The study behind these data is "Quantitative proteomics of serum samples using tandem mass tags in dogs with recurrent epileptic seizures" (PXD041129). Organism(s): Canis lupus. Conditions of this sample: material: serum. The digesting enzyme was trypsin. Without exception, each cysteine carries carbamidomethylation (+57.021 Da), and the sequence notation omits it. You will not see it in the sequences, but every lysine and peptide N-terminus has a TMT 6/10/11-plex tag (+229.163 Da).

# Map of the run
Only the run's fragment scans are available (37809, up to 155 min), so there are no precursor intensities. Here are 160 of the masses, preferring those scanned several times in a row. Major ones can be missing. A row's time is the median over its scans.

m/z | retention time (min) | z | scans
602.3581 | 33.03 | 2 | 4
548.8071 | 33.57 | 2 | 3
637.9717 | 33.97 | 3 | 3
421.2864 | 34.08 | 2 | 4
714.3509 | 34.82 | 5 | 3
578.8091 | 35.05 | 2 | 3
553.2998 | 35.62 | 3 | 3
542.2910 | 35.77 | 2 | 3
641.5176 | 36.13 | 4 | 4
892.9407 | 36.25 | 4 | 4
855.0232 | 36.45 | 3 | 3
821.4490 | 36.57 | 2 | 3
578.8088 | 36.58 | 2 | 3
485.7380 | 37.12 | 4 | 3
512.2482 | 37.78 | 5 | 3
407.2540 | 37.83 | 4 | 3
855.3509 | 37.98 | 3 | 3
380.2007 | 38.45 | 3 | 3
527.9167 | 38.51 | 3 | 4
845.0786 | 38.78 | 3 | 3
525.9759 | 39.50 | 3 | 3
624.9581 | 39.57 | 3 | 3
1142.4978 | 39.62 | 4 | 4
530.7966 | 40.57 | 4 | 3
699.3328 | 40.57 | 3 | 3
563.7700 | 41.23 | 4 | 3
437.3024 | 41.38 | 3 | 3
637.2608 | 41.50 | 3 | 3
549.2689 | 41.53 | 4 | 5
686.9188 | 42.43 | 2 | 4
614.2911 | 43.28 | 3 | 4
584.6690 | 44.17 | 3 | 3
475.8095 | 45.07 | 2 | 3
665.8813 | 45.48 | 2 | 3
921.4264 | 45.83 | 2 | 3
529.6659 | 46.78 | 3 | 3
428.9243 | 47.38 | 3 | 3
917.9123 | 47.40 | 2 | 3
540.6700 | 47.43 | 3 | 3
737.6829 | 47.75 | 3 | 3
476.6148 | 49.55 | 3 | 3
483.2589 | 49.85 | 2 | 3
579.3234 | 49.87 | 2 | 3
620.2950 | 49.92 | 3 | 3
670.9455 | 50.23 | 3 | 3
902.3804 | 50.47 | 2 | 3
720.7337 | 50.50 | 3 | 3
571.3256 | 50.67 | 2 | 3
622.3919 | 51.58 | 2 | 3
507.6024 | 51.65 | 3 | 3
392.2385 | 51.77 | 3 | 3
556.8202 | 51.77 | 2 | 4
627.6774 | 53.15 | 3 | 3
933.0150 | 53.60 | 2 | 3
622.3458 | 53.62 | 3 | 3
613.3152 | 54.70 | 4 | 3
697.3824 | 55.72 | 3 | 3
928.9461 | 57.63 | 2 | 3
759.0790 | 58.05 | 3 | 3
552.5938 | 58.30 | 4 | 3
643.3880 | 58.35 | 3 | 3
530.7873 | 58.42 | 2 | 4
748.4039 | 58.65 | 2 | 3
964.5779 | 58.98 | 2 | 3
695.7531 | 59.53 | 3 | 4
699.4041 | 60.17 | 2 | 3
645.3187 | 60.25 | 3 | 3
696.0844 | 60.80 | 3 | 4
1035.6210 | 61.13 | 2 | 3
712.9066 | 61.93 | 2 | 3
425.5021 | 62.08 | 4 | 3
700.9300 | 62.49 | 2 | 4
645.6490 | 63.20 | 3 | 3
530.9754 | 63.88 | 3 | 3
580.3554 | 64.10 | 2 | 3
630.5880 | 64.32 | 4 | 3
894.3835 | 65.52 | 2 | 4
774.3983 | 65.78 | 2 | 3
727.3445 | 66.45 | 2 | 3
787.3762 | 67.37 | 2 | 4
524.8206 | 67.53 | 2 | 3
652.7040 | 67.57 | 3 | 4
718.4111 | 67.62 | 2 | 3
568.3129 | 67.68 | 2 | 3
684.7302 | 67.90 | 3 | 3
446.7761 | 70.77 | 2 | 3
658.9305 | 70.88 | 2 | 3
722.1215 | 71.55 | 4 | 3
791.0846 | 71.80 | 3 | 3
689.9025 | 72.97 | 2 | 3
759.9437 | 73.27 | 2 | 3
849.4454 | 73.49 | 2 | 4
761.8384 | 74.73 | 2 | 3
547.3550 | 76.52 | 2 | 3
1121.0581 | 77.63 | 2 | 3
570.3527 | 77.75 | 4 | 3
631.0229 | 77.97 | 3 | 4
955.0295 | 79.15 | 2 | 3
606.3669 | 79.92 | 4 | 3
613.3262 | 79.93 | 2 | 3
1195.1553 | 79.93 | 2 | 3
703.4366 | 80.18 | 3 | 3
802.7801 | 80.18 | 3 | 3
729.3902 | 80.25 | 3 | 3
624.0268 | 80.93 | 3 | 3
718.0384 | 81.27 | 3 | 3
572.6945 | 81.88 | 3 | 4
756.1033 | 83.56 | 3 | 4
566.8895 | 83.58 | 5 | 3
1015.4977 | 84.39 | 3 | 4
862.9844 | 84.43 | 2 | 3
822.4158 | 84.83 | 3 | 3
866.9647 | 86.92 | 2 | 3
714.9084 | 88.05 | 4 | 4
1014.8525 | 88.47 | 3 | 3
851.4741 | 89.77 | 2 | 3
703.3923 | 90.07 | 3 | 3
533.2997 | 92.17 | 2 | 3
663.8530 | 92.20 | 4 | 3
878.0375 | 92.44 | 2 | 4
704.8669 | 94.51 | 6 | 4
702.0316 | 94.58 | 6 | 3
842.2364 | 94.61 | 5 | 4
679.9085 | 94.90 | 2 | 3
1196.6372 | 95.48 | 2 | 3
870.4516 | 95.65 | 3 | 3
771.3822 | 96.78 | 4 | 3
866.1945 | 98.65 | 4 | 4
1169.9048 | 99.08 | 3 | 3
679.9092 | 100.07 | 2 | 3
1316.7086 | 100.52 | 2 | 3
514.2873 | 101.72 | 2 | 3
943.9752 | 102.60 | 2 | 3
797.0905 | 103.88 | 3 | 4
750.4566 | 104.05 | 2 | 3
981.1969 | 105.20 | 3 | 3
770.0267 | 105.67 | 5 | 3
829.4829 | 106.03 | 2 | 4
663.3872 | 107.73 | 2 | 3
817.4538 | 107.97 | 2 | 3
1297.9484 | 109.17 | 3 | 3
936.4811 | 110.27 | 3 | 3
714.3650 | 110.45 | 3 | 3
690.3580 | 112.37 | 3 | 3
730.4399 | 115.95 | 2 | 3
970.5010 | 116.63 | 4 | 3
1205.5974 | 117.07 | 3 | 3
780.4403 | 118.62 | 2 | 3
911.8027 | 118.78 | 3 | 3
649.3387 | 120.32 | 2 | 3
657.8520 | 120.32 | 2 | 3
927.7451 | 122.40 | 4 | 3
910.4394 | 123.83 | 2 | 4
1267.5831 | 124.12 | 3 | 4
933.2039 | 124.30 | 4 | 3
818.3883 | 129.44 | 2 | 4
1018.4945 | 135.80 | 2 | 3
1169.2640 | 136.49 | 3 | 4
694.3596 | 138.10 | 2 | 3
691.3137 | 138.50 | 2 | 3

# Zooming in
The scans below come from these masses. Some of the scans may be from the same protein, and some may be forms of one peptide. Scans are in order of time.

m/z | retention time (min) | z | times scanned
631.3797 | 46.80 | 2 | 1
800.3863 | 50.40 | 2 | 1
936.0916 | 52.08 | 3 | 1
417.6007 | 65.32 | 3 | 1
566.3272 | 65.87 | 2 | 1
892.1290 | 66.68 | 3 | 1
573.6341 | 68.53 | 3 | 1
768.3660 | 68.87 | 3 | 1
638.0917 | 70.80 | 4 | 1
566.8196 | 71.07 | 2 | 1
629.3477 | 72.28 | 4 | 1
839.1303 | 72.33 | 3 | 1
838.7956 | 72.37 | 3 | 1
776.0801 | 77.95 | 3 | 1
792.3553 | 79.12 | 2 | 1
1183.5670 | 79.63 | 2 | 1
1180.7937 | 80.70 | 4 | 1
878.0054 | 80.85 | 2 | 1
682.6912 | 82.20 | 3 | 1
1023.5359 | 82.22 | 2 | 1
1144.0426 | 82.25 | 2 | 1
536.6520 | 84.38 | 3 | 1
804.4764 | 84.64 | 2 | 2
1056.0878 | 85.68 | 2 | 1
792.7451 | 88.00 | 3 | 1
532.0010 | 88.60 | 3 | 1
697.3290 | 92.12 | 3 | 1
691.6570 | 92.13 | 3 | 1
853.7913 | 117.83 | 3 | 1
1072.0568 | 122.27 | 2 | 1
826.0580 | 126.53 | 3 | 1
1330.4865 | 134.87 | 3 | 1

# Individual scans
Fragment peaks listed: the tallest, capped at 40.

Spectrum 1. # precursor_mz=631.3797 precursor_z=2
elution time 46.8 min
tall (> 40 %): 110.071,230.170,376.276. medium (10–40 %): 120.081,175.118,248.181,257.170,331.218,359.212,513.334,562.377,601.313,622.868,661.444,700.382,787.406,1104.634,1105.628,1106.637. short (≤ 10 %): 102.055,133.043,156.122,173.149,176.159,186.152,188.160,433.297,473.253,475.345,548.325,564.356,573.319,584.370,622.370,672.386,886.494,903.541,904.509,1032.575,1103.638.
Candidate: ENQVSVK - near certain
Protein: Albumin domain-containing protein (LOC482194, A0A8P0P570)
Assignments: immonium E 102.055, whole tag 230.170, a1 331.218, b1 359.212, y1 376.276, b2 473.253, y2 475.345, y3 562.377, a3 573.319, b3 601.313, prec-H2O^2 622.370, prec-NH3^2 622.868, y4 661.444, a4 672.386, b4 700.382, b5 787.406, y6 903.541

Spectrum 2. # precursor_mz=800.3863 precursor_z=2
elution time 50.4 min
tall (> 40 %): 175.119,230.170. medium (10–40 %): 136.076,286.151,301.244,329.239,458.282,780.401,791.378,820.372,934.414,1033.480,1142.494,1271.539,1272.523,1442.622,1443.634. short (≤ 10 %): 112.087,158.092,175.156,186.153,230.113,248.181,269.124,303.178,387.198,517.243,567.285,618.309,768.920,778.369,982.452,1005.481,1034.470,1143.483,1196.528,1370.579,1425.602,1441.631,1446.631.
Candidate: VECSDNVYTQR - near certain
Protein: Complement C1s subcomponent (MASP1, A0A8P0SIM1)
Assignments: immonium R-NH3 112.087, immonium Y 136.076, y1-NH3 158.092, y1 175.119, int TQ 230.113, whole tag 230.170, y2-NH3 286.151, a1 301.244, y2 303.178, b1 329.239, y3-NH3 387.198, b2 458.282, y4 567.285, b3 618.309, y6 780.401, prec-H2O^2 791.378, b5 820.372, b6 934.414, y8 982.452, a7 1005.481, b7 1033.480, y9 1142.494, y10 1271.539

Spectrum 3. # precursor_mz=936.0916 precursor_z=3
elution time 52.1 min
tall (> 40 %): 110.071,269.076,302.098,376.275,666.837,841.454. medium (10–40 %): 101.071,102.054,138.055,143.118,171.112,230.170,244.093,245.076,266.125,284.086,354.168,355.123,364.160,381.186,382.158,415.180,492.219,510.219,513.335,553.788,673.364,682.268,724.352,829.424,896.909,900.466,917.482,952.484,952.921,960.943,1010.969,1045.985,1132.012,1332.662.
Candidate: RHEAEPIN[Deamidated]AAVGHCCDDSYAFR picked at isotope +1 - toss-up / RHEAEPINAAVGHCCDDSYAFR picked at isotope +2 - long shot / CWGQPEGPYACPECRELSPQR - long shot
Protein: Albumin domain-containing protein (LOC482194, A0A8P0P570), if the peptide is right
Assignments under the best match: immonium E 102.054, immonium H 110.071, whole tag 230.170

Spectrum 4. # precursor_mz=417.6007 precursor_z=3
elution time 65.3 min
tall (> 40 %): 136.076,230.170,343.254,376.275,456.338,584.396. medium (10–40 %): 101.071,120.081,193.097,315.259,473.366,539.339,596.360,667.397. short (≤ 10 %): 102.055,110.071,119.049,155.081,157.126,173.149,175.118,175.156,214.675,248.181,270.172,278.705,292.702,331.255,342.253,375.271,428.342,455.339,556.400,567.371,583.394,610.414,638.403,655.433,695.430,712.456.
Candidate: LLQAGYK - near certain
Protein: Prothrombin (F2, A0A8C0PX10)
Assignments: immonium Q 101.071, immonium Y 136.076, whole tag 230.170, y2^2 270.172, a1 315.259, b1 343.254, y1 376.275, a2 428.342, b2 456.338, y2 539.339, a3 556.400, b3-NH3 567.371, b3 584.396, y3 596.360, b4-NH3 638.403, b4 655.433, y4 667.397, b5-NH3 695.430, b5 712.456

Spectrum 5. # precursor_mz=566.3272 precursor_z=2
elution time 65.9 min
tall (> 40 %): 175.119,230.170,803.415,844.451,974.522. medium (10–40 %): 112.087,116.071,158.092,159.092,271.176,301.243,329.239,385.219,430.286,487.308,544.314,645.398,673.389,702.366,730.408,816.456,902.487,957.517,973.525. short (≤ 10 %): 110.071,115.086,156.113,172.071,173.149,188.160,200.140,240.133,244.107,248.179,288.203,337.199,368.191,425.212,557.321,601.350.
Candidate: VTGWGNLR - near certain
Protein: Prothrombin (F2, A0A8C0PX10)
Assignments: immonium R-NH3 112.087, y1-NH3 158.092, immonium W 159.092, int GN 172.071, y1 175.119, whole tag 230.170, int GW 244.107, y2-NH3 271.176, y2 288.203, a1 301.243, b1 329.239, y3-NH3 385.219, b2 430.286, b3 487.308, prec-H2O^2 557.321, b4 673.389, y6 702.366, b5 730.408, y7 803.415, a6 816.456, b6 844.451

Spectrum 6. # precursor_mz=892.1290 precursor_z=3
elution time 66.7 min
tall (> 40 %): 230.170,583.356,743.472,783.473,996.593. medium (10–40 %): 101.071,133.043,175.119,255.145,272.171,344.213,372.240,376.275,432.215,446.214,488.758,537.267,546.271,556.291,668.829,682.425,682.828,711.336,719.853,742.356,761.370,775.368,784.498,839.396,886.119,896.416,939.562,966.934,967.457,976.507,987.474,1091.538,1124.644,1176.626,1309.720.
Candidate: REECSISLCGQQGGVTVPLTPR picked at isotope +1 - near certain
Protein: Prothrombin (F2, A0A8C0PX10)
Assignments: immonium Q 101.071, immonium C(cam) 133.043, y1 175.119, whole tag 230.170, y2-NH3 255.145, y2 272.171, b5^2 446.214, b7-H2O^2 537.267, b7^2 546.271, y5 583.356, y6 682.425, b9^2 682.828, b10^2 711.336, b11^2 775.368, y7 783.473, b12^2 839.396, prec-NH3^3 886.119, b14^2 896.416, y9 939.562, b6-NH3 987.474, b7 1091.538, y11 1124.644, y13 1309.720

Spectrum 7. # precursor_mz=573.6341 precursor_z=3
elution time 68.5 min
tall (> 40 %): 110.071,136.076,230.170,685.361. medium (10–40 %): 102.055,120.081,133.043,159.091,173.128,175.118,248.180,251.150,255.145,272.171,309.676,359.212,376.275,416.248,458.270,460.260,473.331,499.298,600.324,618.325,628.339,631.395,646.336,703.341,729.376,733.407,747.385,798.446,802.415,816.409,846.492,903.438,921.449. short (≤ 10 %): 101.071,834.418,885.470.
Candidate: ETWTSSIGEVQPR - near certain
Protein: Prothrombin (F2, A0A8C0PX10)
Assignments: immonium Q 101.071, immonium E 102.055, immonium W 159.091, y1 175.118, whole tag 230.170, y2-NH3 255.145, y2 272.171, b1 359.212, b2 460.260, y4 499.298, y5 628.339, b3 646.336, y6 685.361, b4-H2O 729.376, b4 747.385, y7 798.446, b5-H2O 816.409, b5 834.418, y8 885.470, b6-H2O 903.438, b6 921.449

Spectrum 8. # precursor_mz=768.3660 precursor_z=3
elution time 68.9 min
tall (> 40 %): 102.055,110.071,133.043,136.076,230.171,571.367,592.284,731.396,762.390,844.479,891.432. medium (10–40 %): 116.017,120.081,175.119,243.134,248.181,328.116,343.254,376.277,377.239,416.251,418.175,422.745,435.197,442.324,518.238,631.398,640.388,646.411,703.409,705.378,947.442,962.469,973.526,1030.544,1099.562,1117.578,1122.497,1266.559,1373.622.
Candidate: LVECLEGSCAEGLGM[Oxidation]NYR - very likely
Protein: Prothrombin (F2, A0A8C0PX10)
Assignments: immonium E 102.055, immonium C(cam) 133.043, immonium Y 136.076, y1 175.119, whole tag 230.171, b1 343.254, y3-NH3 435.197, b2 442.324, b3 571.367, y5-CH4SO 592.284, b4 731.396, y7-CH4SO 762.390, b5 844.479, y8-CH4SO 891.432, y9-CH4SO 962.469, b6 973.526, b7 1030.544, b8-H2O 1099.562, b8 1117.578, y10-CH4SO 1122.497, y12-CH4SO 1266.559

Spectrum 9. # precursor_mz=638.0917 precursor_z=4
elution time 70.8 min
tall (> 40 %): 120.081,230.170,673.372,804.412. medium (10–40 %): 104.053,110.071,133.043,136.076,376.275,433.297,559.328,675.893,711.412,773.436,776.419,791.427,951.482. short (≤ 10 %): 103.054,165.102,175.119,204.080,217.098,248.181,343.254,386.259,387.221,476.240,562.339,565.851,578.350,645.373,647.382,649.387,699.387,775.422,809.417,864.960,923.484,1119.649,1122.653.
Candidate: ITDNM[Oxidation]FCAGYKPNEGK picked at isotope +1 - very likely
Protein: Prothrombin (F2, A0A8C0PX10)
Assignments: immonium M 104.053, immonium F 120.081, immonium C(cam) 133.043, immonium Y 136.076, whole tag 230.170, b1 343.254, y1 376.275, y5^2 387.221, y2 433.297, b3 559.328, y3 562.339, y6^2 565.851, int GYK 578.350, a4 645.373, y7^2 647.382, int AGYK 649.387, b4 673.372, y8^2 675.893, y9^2 711.412, y5 773.436, y10^2 791.427, y11^2 864.960

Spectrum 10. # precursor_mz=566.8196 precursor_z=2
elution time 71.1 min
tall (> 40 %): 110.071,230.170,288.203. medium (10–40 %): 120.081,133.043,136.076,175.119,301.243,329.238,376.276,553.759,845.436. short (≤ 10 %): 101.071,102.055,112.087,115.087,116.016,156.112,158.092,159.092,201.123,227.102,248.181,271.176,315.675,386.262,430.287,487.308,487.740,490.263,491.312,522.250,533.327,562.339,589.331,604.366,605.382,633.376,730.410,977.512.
Compared with scan 5, the neutral mass is about 0.98 Da heavier. The peaks in common include scan 5's b1, b2, b3, b5, y1 and y2. Shifted by that mass: that scan's b6 to 845.436.
Candidate: VTGWGN[Deamidated]LR - near certain
Protein: Prothrombin (F2, A0A8C0PX10)
Assignments: immonium R-NH3 112.087, y1-NH3 158.092, immonium W 159.092, y1 175.119, whole tag 230.170, y2-NH3 271.176, y2 288.203, a1 301.243, b1 329.238, b2 430.287, b3 487.308, b5 730.410, b6 845.436

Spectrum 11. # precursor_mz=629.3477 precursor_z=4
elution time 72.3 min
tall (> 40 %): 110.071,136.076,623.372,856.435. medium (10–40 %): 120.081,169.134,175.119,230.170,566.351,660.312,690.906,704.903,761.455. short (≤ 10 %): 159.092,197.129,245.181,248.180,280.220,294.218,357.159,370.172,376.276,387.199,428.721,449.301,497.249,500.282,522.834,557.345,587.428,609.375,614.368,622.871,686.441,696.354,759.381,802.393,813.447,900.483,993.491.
Candidate: KPVNFSNYIHPVCLPDR - near certain
Protein: Prothrombin (F2, A0A8C0PX10)
Assignments: immonium H 110.071, immonium F 120.081, immonium Y 136.076, int PV-CO 169.134, y1 175.119, int PV 197.129, whole tag 230.170, b1^2 294.218, int PVC 357.159, y3-NH3 370.172, y3 387.199, y7^2 428.721, b4^2 449.301, y8^2 497.249, y4 500.282, b5^2 522.834, b6-H2O^2 557.345, b6^2 566.351, b1 587.428, b7-H2O^2 614.368, b7^2 623.372, y5 660.312, b8^2 704.903, y6 759.381, y7 856.435, y8 993.491

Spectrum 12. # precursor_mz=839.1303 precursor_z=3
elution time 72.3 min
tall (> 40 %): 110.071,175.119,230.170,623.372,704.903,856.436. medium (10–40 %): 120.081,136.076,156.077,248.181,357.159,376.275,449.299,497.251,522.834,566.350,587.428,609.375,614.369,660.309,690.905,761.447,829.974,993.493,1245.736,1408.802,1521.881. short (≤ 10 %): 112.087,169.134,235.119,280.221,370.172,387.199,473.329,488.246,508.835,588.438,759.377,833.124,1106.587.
Candidate: KPVNFSNYIHPVCLPDR picked at isotope +1 - near certain
Protein: Prothrombin (F2, A0A8C0PX10)
Assignments: immonium H 110.071, immonium R-NH3 112.087, immonium F 120.081, immonium Y 136.076, y1 175.119, whole tag 230.170, int HP 235.119, int PVC 357.159, y3-NH3 370.172, y3 387.199, b4^2 449.299, y8-H2O^2 488.246, y8^2 497.251, b5^2 522.834, b6^2 566.350, b1 587.428, b7-H2O^2 614.369, b7^2 623.372, y5 660.309, b8^2 704.903, y6 759.377, b9^2 761.447, b10^2 829.974, prec-NH3^3 833.124, y7 856.436, y8 993.493, y9 1106.587, b7 1245.736, b8 1408.802, b9 1521.881

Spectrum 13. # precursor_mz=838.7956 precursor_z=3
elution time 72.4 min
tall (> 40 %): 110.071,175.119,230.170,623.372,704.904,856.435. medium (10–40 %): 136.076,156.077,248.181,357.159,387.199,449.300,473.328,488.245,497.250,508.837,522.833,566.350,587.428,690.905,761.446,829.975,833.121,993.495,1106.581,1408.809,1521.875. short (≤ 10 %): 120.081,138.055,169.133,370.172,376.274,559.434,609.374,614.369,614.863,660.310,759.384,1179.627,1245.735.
Same neutral mass as scan 11, at another charge and at about the same time. Shared peaks include scan 11's b8^2, y1, y3, y5, y6, y7, y8 and y8^2.
Candidate: KPVNFSNYIHPVCLPDR - near certain
Protein: Prothrombin (F2, A0A8C0PX10)
Assignments: immonium H 110.071, immonium F 120.081, immonium Y 136.076, y1 175.119, whole tag 230.170, int PVC 357.159, y3-NH3 370.172, y3 387.199, b4^2 449.300, y8-H2O^2 488.245, y8^2 497.250, b5^2 522.833, a1 559.434, b6^2 566.350, b1 587.428, b7-H2O^2 614.369, b7-NH3^2 614.863, b7^2 623.372, y5 660.310, b8^2 704.904, y6 759.384, b9^2 761.446, b10^2 829.975, prec-NH3^3 833.121, y7 856.435, y8 993.495, y9 1106.581, b7 1245.735, b8 1408.809, b9 1521.875

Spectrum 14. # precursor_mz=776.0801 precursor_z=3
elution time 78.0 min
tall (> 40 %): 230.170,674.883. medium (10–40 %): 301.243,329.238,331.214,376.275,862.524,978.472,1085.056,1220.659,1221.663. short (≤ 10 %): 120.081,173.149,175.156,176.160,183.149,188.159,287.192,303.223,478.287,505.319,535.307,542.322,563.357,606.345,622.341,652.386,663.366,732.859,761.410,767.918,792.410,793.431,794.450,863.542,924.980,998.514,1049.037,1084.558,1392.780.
Candidate: TFGAGEADCGLRPLFEK - near certain
Protein: Prothrombin (F2, A0A8C0PX10)
Assignments: immonium F 120.081, whole tag 230.170, a1 303.223, b1 331.214, y1 376.275, b2 478.287, y2 505.319, b3 535.307, b4 606.345, y3 652.386, b5 663.366, y9^2 674.883, b12^2 732.859, y11^2 767.918, b6 792.410, y5 862.524, y15^2 924.980, b8 978.472, y16^2 998.514

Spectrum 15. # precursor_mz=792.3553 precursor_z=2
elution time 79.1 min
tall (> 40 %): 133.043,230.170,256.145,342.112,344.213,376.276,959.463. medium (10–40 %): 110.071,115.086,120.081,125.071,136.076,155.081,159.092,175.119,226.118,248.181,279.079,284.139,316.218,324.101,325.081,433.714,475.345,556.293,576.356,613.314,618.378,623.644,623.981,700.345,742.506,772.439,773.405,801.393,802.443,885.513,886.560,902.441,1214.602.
Candidate: NPDGSTTGPWCY - near certain
Protein: Prothrombin (F2, A0A8C0PX10)
Assignments: immonium C(cam) 133.043, immonium Y 136.076, immonium W 159.092, whole tag 230.170, a1 316.218, y2-H2O 324.101, y2 342.112, b1 344.213, b3 556.293, b4 613.314, b5 700.345, b6 801.393, b7 902.441, b8 959.463

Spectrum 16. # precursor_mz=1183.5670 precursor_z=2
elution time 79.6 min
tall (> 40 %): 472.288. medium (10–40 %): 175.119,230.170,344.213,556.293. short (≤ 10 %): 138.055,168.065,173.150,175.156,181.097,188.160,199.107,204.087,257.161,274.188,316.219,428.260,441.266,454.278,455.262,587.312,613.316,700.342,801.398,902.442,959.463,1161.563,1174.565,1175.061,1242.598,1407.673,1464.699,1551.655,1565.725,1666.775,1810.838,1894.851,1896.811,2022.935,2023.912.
Compared with scan 15, the neutral mass is about 782.42 Da heavier. The peaks in common include scan 15's b1, b3, b4, b5, b6, b7 and b8.
Candidate: NPDGSTTGPWCYTIDPTVR - near certain
Protein: Prothrombin (F2, A0A8C0PX10)
Assignments: y1 175.119, int PT-H2O 181.097, int PT 199.107, whole tag 230.170, y2-NH3 257.161, y2 274.188, a1 316.219, b1 344.213, b2 441.266, y4-H2O 454.278, y4-NH3 455.262, y4 472.288, b3 556.293, y5 587.312, b4 613.316, b5 700.342, b6 801.398, b7 902.442, b8 959.463, prec-H2O^2 1174.565, prec-NH3^2 1175.061, b10 1242.598, y11 1407.673, y12 1464.699, y13 1565.725, y14 1666.775, y16 1810.838, b15 1894.851, y18 2022.935

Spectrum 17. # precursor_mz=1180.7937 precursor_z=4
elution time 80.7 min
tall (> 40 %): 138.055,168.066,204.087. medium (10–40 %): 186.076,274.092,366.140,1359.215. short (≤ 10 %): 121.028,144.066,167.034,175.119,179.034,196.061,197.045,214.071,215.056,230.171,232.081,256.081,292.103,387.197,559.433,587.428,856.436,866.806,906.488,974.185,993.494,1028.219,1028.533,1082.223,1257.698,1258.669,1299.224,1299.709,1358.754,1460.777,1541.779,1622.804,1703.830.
Candidate: KPVN[Glycan:HexNAc4Hex5NeuAc2]FSNYIHPVCLPDR picked at isotope +1 - very likely
Protein: Prothrombin (F2, A0A8C0PX10)
Assignments: HexNAc fragment 138.055, HexNAc fragment 144.066, HexNAc-2H2O 168.066, y1 175.119, HexNAc-H2O 186.076, HexNAc 204.087, whole tag 230.171, NeuAc-H2O 274.092, NeuAc 292.103, HexHexNAc 366.140, y3 387.197, a1 559.433, b1 587.428, y7 856.436, Y1^3 906.488, Y2^3 974.185, y8 993.494, Y4^3 1082.223, Y0^2 1257.698, Y1^2 1359.215, Y2^2 1460.777

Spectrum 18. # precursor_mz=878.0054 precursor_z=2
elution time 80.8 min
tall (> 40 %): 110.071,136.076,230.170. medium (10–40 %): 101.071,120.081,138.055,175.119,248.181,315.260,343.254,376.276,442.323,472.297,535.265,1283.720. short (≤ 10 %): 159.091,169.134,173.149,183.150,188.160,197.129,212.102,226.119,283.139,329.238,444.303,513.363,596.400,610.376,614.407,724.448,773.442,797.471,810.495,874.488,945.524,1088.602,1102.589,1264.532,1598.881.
Candidate: IEPLQATYSFK - near certain
Protein: Complement C1s subcomponent (MASP1, A0A8P0SIM1)
Assignments: immonium Q 101.071, immonium F 120.081, immonium Y 136.076, whole tag 230.170, a1 315.260, b1 343.254, y1 376.276, a2 444.303, b2 472.297, y3 610.376, y4 773.442, b5 810.495, y5 874.488, y6 945.524, y9 1283.720

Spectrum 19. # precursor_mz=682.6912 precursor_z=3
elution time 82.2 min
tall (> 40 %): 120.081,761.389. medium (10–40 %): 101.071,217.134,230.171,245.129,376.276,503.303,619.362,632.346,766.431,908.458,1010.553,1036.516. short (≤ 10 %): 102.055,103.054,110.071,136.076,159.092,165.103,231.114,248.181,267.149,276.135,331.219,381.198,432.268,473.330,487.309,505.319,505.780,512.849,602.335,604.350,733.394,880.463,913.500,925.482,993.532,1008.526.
Candidate: TTAEEFQPFFNEK - near certain
Protein: Prothrombin (F2, A0A8C0PX10)
Assignments: immonium Q 101.071, immonium E 102.055, immonium F 120.081, int PF-CO 217.134, whole tag 230.171, int PF 245.129, int FQ 276.135, b1 331.219, y1 376.276, b2 432.268, y2-H2O 487.309, b3 503.303, y2 505.319, y6^2 505.780, y3-NH3 602.335, a4 604.350, y3 619.362, b4 632.346, a5 733.394, b5 761.389, y4 766.431, a6 880.463, b6 908.458, y5 913.500, y6-NH3 993.532, a7 1008.526, y6 1010.553, b7 1036.516

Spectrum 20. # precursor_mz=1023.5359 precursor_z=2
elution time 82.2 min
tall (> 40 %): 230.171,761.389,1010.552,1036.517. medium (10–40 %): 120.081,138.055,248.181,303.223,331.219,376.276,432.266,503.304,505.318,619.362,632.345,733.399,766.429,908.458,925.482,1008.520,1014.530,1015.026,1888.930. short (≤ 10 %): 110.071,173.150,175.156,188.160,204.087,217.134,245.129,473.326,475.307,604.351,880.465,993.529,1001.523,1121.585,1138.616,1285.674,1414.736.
Same neutral mass as scan 19, at another charge and at about the same time. The peaks in common include scan 19's b5, b6, b7, y1, y2, y3, y4 and y6.
Candidate: TTAEEFQPFFNEK - near certain
Protein: Prothrombin (F2, A0A8C0PX10)
Assignments: immonium F 120.081, int PF-CO 217.134, whole tag 230.171, int PF 245.129, a1 303.223, b1 331.219, y1 376.276, b2 432.266, a3 475.307, b3 503.304, y2 505.318, a4 604.351, y3 619.362, b4 632.345, a5 733.399, b5 761.389, y4 766.429, a6 880.465, b6 908.458, y6-NH3 993.529, a7 1008.520, y6 1010.552, prec-H2O^2 1014.530, prec-NH3^2 1015.026, b7 1036.517, y7-NH3 1121.585, y7 1138.616, y8 1285.674

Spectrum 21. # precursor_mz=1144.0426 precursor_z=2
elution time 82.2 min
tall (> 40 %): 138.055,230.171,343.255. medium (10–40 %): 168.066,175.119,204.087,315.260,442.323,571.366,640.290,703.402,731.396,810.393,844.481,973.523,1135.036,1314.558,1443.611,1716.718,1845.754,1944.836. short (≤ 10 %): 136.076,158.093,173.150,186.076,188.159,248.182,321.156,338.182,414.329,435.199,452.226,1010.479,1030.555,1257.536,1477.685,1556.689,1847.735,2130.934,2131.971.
Relative to scan 8, this peptide measures about 16.01 Da lighter. Recurring here: scan 8's b1, b2, b3, b4, b5, b6, b7 and y1.
Candidate: LVECLEGSCAEGLGMNYR - near certain
Protein: Prothrombin (F2, A0A8C0PX10)
Assignments: immonium Y 136.076, y1-NH3 158.093, y1 175.119, whole tag 230.171, a1 315.260, y2-NH3 321.156, y2 338.182, b1 343.255, a2 414.329, y3-NH3 435.199, b2 442.323, y3 452.226, b3 571.366, y5 640.290, a4 703.402, b4 731.396, y7 810.393, b5 844.481, b6 973.523, y9 1010.479, b7 1030.555, prec-H2O^2 1135.036, y11 1257.536, y12 1314.558, y13 1443.611, b11 1477.685, y14 1556.689, y15 1716.718, y16 1845.754, y17 1944.836

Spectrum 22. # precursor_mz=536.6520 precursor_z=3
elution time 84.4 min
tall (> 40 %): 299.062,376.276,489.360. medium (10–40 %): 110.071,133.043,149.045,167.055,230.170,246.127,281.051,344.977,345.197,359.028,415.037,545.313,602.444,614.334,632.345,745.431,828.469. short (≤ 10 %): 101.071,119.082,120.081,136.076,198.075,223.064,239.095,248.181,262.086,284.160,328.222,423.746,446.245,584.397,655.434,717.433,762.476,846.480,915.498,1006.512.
Candidate: DTVSITCLIK - near certain
Protein: Ig-like domain-containing protein (A0A8P0SMI7)
Assignments: immonium C(cam) 133.043, whole tag 230.170, int TC 262.086, b1 345.197, y1 376.276, b2 446.245, y2 489.360, b3 545.313, y3 602.444, b4-H2O 614.334, b4 632.345, a5 717.433, b5 745.431, y4 762.476, b6-H2O 828.469, b6 846.480, b7 1006.512

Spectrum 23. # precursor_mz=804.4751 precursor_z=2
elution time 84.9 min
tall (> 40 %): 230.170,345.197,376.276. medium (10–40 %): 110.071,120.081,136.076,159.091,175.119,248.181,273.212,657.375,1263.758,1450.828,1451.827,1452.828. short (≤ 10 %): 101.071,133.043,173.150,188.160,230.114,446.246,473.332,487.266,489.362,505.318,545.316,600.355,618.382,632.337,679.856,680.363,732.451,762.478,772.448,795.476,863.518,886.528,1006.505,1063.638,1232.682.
The same neutral mass as scan 22, in a different charge state. The peaks in common include that scan's b1, b2, b3, b4, b7, y1, y2 and y4.
Candidate: DTVSITCLIK - near certain
Protein: Ig-like domain-containing protein (A0A8P0SMI7)
Assignments: immonium C(cam) 133.043, whole tag 230.170, b1 345.197, y1 376.276, b2 446.246, y2 489.362, b3 545.316, b4 632.337, y4 762.478, prec-H2O^2 795.476, y5 863.518, b7 1006.505, y7 1063.638, b9 1232.682, y9 1263.758

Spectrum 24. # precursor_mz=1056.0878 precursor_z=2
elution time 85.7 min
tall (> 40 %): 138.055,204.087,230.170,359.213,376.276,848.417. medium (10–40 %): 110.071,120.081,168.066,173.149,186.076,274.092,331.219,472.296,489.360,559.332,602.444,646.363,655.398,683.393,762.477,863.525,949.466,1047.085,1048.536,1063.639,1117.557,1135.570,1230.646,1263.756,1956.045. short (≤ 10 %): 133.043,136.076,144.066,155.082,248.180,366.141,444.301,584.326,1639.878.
Against scan 23, this peptide measures about 503.23 Da heavier. Shared peaks include scan 23's y1, y2, y4, y5, y7 and y9. Moved by the same mass: that scan's b1 to 848.417 (b6 here), b2 to 949.466 (b7 here), b3 to 1048.536 (b8 here), b4 to 1135.570 (b9 here).
Candidate: ELSSSDTVSITCLIK - near certain
Protein: Ig-like domain-containing protein (A0A8P0SMI7)
Assignments: immonium C(cam) 133.043, whole tag 230.170, a1 331.219, b1 359.213, y1 376.276, a2 444.301, b2 472.296, y2 489.360, b3 559.332, y3 602.444, b4 646.363, y4 762.477, b6 848.417, y5 863.525, b7 949.466, prec-H2O^2 1047.085, b8 1048.536, y7 1063.639, b9-H2O 1117.557, b9 1135.570, b10-H2O 1230.646, y9 1263.756, y13 1639.878

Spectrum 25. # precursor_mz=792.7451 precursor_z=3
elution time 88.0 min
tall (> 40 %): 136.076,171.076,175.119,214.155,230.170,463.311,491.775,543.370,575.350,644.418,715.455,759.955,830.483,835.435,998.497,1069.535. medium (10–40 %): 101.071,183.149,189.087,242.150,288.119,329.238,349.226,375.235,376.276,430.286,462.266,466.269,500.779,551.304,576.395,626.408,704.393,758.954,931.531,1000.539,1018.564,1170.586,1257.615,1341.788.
Candidate: VTLTADTSTSTAYMELSSLR - near certain
Protein: Ig-like domain-containing protein (A0A8C0RAQ3)
Assignments: immonium Y 136.076, int TS-H2O 171.076, y1 175.119, int TS 189.087, whole tag 230.170, int TAD 288.119, b1 329.238, y3 375.235, b2 430.286, y4 462.266, b3 543.370, y5 575.350, b4-H2O 626.408, b4 644.418, y6 704.393, b5 715.455, b6 830.483, y7 835.435, b7 931.531, y8 998.497, b8 1018.564, y9 1069.535, y10 1170.586, y11 1257.615

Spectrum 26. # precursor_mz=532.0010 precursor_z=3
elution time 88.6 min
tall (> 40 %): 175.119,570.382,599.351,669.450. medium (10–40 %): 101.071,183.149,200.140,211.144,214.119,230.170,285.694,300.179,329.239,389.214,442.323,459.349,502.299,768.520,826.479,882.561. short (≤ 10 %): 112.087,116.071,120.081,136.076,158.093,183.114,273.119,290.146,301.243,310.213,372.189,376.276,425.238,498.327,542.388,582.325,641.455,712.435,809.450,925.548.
Candidate: VLQVVNLPIVDR - near certain
Protein: Prothrombin (F2, A0A8C0PX10)
Assignments: immonium Q 101.071, immonium R-NH3 112.087, y1-NH3 158.093, y1 175.119, int LP-CO 183.149, int LP 211.144, int VN 214.119, whole tag 230.170, y2-NH3 273.119, y2 290.146, y5^2 300.179, a1 301.243, int PIV 310.213, b1 329.239, y3-NH3 372.189, y3 389.214, int PIVD 425.238, b2 442.323, y4 502.299, a3 542.388, b3 570.382, y5-NH3 582.325, y5 599.351, a4 641.455, b4 669.450, y6 712.435, b5 768.520, y7-NH3 809.450, y7 826.479, b6 882.561, y8 925.548

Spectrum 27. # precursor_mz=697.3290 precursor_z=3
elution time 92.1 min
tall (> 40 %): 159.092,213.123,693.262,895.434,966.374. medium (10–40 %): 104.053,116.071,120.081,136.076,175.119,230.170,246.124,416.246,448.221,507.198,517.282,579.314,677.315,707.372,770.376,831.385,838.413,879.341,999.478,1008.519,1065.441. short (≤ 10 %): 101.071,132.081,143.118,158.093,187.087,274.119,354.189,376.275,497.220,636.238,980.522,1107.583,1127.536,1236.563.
Candidate: WYQMGIVSW[Oxidation]GEGCDR picked at isotope +1 - likely / WYQM[Oxidation]GIVSWGEGCDR picked at isotope +1 - long shot
Protein: Prothrombin (F2, A0A8C0PX10)
Assignments under the best match: immonium Q 101.071, immonium M 104.053, immonium Y 136.076, y1-NH3 158.093, immonium W 159.092, y1 175.119, whole tag 230.170, b1 416.246, y4 507.198, b2 579.314, y5 636.238, y6 693.262, b3 707.372, b4 838.413, b5 895.434, a6 980.522, b6 1008.519, b7 1107.583

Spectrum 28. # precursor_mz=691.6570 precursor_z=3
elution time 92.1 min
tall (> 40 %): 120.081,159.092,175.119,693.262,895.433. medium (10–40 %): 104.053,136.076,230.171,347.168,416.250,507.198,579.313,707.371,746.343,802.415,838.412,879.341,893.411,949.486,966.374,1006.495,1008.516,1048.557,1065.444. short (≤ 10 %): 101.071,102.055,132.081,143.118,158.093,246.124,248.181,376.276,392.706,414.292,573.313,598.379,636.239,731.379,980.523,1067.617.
Candidate: WYQMGIVSWGEGCDR - near certain
Protein: Prothrombin (F2, A0A8C0PX10)
Assignments: immonium Q 101.071, immonium E 102.055, immonium M 104.053, immonium Y 136.076, y1-NH3 158.093, immonium W 159.092, y1 175.119, whole tag 230.171, b1 416.250, y4 507.198, b2 579.313, y5 636.239, y6 693.262, b3 707.371, b4 838.412, y7 879.341, b5 895.433, y8 966.374, a6 980.523, b6 1008.516, y9 1065.444

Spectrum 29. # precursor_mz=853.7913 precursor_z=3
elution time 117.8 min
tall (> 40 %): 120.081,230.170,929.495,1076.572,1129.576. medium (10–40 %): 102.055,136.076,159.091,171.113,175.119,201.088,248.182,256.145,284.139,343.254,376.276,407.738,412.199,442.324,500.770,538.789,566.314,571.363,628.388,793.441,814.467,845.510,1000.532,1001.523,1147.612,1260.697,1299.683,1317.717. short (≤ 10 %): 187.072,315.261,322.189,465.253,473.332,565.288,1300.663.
Candidate: IVEGWDAEIGLAPWQVMLFR - near certain
Protein: Prothrombin (F2, A0A8C0PX10)
Assignments: immonium E 102.055, immonium F 120.081, immonium W 159.091, int IG 171.113, y1 175.119, int EG 187.072, int AE 201.088, whole tag 230.170, int PW-CO 256.145, int PW 284.139, a1 315.261, y2 322.189, b1 343.254, int PWQ 412.199, b2 442.324, y8^2 538.789, y4 566.314, b3 571.363, b4 628.388, y6 793.441, b5 814.467, b6 929.495, b7 1000.532, y8 1076.572, b8 1129.576, y9 1147.612, y10 1260.697, b10 1299.683, y11 1317.717

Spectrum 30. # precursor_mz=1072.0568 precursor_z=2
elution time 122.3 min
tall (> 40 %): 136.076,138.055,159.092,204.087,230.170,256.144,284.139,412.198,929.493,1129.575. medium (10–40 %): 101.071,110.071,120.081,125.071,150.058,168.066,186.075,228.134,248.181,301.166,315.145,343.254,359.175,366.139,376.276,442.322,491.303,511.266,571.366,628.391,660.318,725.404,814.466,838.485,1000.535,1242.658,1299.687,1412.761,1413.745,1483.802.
Relative to scan 29, the neutral mass is about 416.25 Da lighter. Recurring here: scan 29's b2, b3, b4, b5, b6, b7, b8 and b10. Shifted by that mass: scan 29's y4 to 150.058 (y1 here), y8 to 660.318 (y5 here).
Candidate: IVEGWDAEIGLAPWQVM - near certain
Protein: Prothrombin (F2, A0A8C0PX10)
Assignments: immonium Q 101.071, y1 150.058, immonium W 159.092, whole tag 230.170, b1 343.254, y3-H2O 359.175, int PWQ 412.198, b2 442.322, int PWQV 511.266, b3 571.366, b4 628.391, y5 660.318, b5 814.466, b6 929.493, b7 1000.535, b8 1129.575, b9 1242.658, b10 1299.687, b11 1412.761, b12 1483.802

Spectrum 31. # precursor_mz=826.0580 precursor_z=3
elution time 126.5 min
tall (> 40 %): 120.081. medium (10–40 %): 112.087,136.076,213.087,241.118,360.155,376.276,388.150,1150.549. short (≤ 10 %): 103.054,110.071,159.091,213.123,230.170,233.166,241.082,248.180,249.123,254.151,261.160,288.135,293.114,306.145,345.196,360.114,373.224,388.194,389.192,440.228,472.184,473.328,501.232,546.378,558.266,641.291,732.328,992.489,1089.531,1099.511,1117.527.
Candidate: no peptide assigned

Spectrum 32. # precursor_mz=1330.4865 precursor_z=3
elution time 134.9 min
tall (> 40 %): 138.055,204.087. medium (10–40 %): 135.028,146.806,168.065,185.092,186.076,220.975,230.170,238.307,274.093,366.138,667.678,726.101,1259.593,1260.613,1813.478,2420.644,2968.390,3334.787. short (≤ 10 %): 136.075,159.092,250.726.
Candidate: no confident match

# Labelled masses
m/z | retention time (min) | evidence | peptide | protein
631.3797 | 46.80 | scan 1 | ENQVSVK | Albumin domain-containing protein (A0A8P0P570)
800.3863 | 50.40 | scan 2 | VECSDNVYTQR | MASP1
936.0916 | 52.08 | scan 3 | RHEAEPIN[Deamidated]AAVGHCCDDSYAFR picked at isotope +1 (only a guess) | Albumin domain-containing protein (A0A8P0P570), if the peptide is right
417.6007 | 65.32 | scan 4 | LLQAGYK | Prothrombin (A0A8C0PX10)
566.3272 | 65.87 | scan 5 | VTGWGNLR | Prothrombin (A0A8C0PX10)
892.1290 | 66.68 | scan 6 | REECSISLCGQQGGVTVPLTPR picked at isotope +1 | Prothrombin (A0A8C0PX10)
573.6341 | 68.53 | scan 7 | ETWTSSIGEVQPR | Prothrombin (A0A8C0PX10)
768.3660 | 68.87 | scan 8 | LVECLEGSCAEGLGM[Oxidation]NYR | Prothrombin (A0A8C0PX10)
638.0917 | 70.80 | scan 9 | ITDNM[Oxidation]FCAGYKPNEGK picked at isotope +1 | Prothrombin (A0A8C0PX10)
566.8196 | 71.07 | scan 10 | VTGWGN[Deamidated]LR | Prothrombin (A0A8C0PX10)
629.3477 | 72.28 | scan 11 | KPVNFSNYIHPVCLPDR | Prothrombin (A0A8C0PX10)
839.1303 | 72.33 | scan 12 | KPVNFSNYIHPVCLPDR picked at isotope +1 | Prothrombin (A0A8C0PX10)
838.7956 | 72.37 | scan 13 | KPVNFSNYIHPVCLPDR | Prothrombin (A0A8C0PX10)
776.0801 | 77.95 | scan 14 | TFGAGEADCGLRPLFEK | Prothrombin (A0A8C0PX10)
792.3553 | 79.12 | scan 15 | NPDGSTTGPWCY | Prothrombin (A0A8C0PX10)
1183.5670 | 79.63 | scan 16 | NPDGSTTGPWCYTIDPTVR | Prothrombin (A0A8C0PX10)
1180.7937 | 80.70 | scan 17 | KPVN[Glycan:HexNAc4Hex5NeuAc2]FSNYIHPVCLPDR picked at isotope +1 | Prothrombin (A0A8C0PX10)
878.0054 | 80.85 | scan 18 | IEPLQATYSFK | MASP1
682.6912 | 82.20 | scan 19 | TTAEEFQPFFNEK | Prothrombin (A0A8C0PX10)
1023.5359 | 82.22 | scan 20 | TTAEEFQPFFNEK | Prothrombin (A0A8C0PX10)
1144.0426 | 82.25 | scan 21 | LVECLEGSCAEGLGMNYR | Prothrombin (A0A8C0PX10)
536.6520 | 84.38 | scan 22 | DTVSITCLIK | Ig-like domain-containing protein (A0A8P0SMI7)
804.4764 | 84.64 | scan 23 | DTVSITCLIK | Ig-like domain-containing protein (A0A8P0SMI7)
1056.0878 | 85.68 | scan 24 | ELSSSDTVSITCLIK | Ig-like domain-containing protein (A0A8P0SMI7)
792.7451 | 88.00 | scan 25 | VTLTADTSTSTAYMELSSLR | Ig-like domain-containing protein (A0A8C0RAQ3)
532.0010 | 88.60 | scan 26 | VLQVVNLPIVDR | Prothrombin (A0A8C0PX10)
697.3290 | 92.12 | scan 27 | WYQMGIVSW[Oxidation]GEGCDR picked at isotope +1 (site uncertain) | Prothrombin (A0A8C0PX10)
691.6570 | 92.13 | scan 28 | WYQMGIVSWGEGCDR | Prothrombin (A0A8C0PX10)
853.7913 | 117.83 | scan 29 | IVEGWDAEIGLAPWQVMLFR | Prothrombin (A0A8C0PX10)
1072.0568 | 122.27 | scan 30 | IVEGWDAEIGLAPWQVM | Prothrombin (A0A8C0PX10)
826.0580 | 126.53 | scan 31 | unlabelled | -
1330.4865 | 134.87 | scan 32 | unlabelled | -

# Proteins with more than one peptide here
- Scans 2 and 18: 2 peptides of Complement C1s subcomponent (MASP1, A0A8P0SIM1). These scans cover residues 183-193 and 312-322 of its 763 residues.
- Scans 4, 5, 6, 7, 8, 9, 10, 11, 12, 13, 14, 15, 16, 17, 19, 20, 21, 26, 27, 28, 29 and 30: 15 peptides of Prothrombin (F2, A0A8C0PX10). These scans cover residues 99-116, 158-198, 314-343, 363-382, 469-485, 491-497, 500-532, 543-558 and 581-595 of its 621 residues.
- Scans 22, 23 and 24: 2 peptides of Ig-like domain-containing protein (A0A8P0SMI7). These scans cover residues 358-372 of its 451 residues.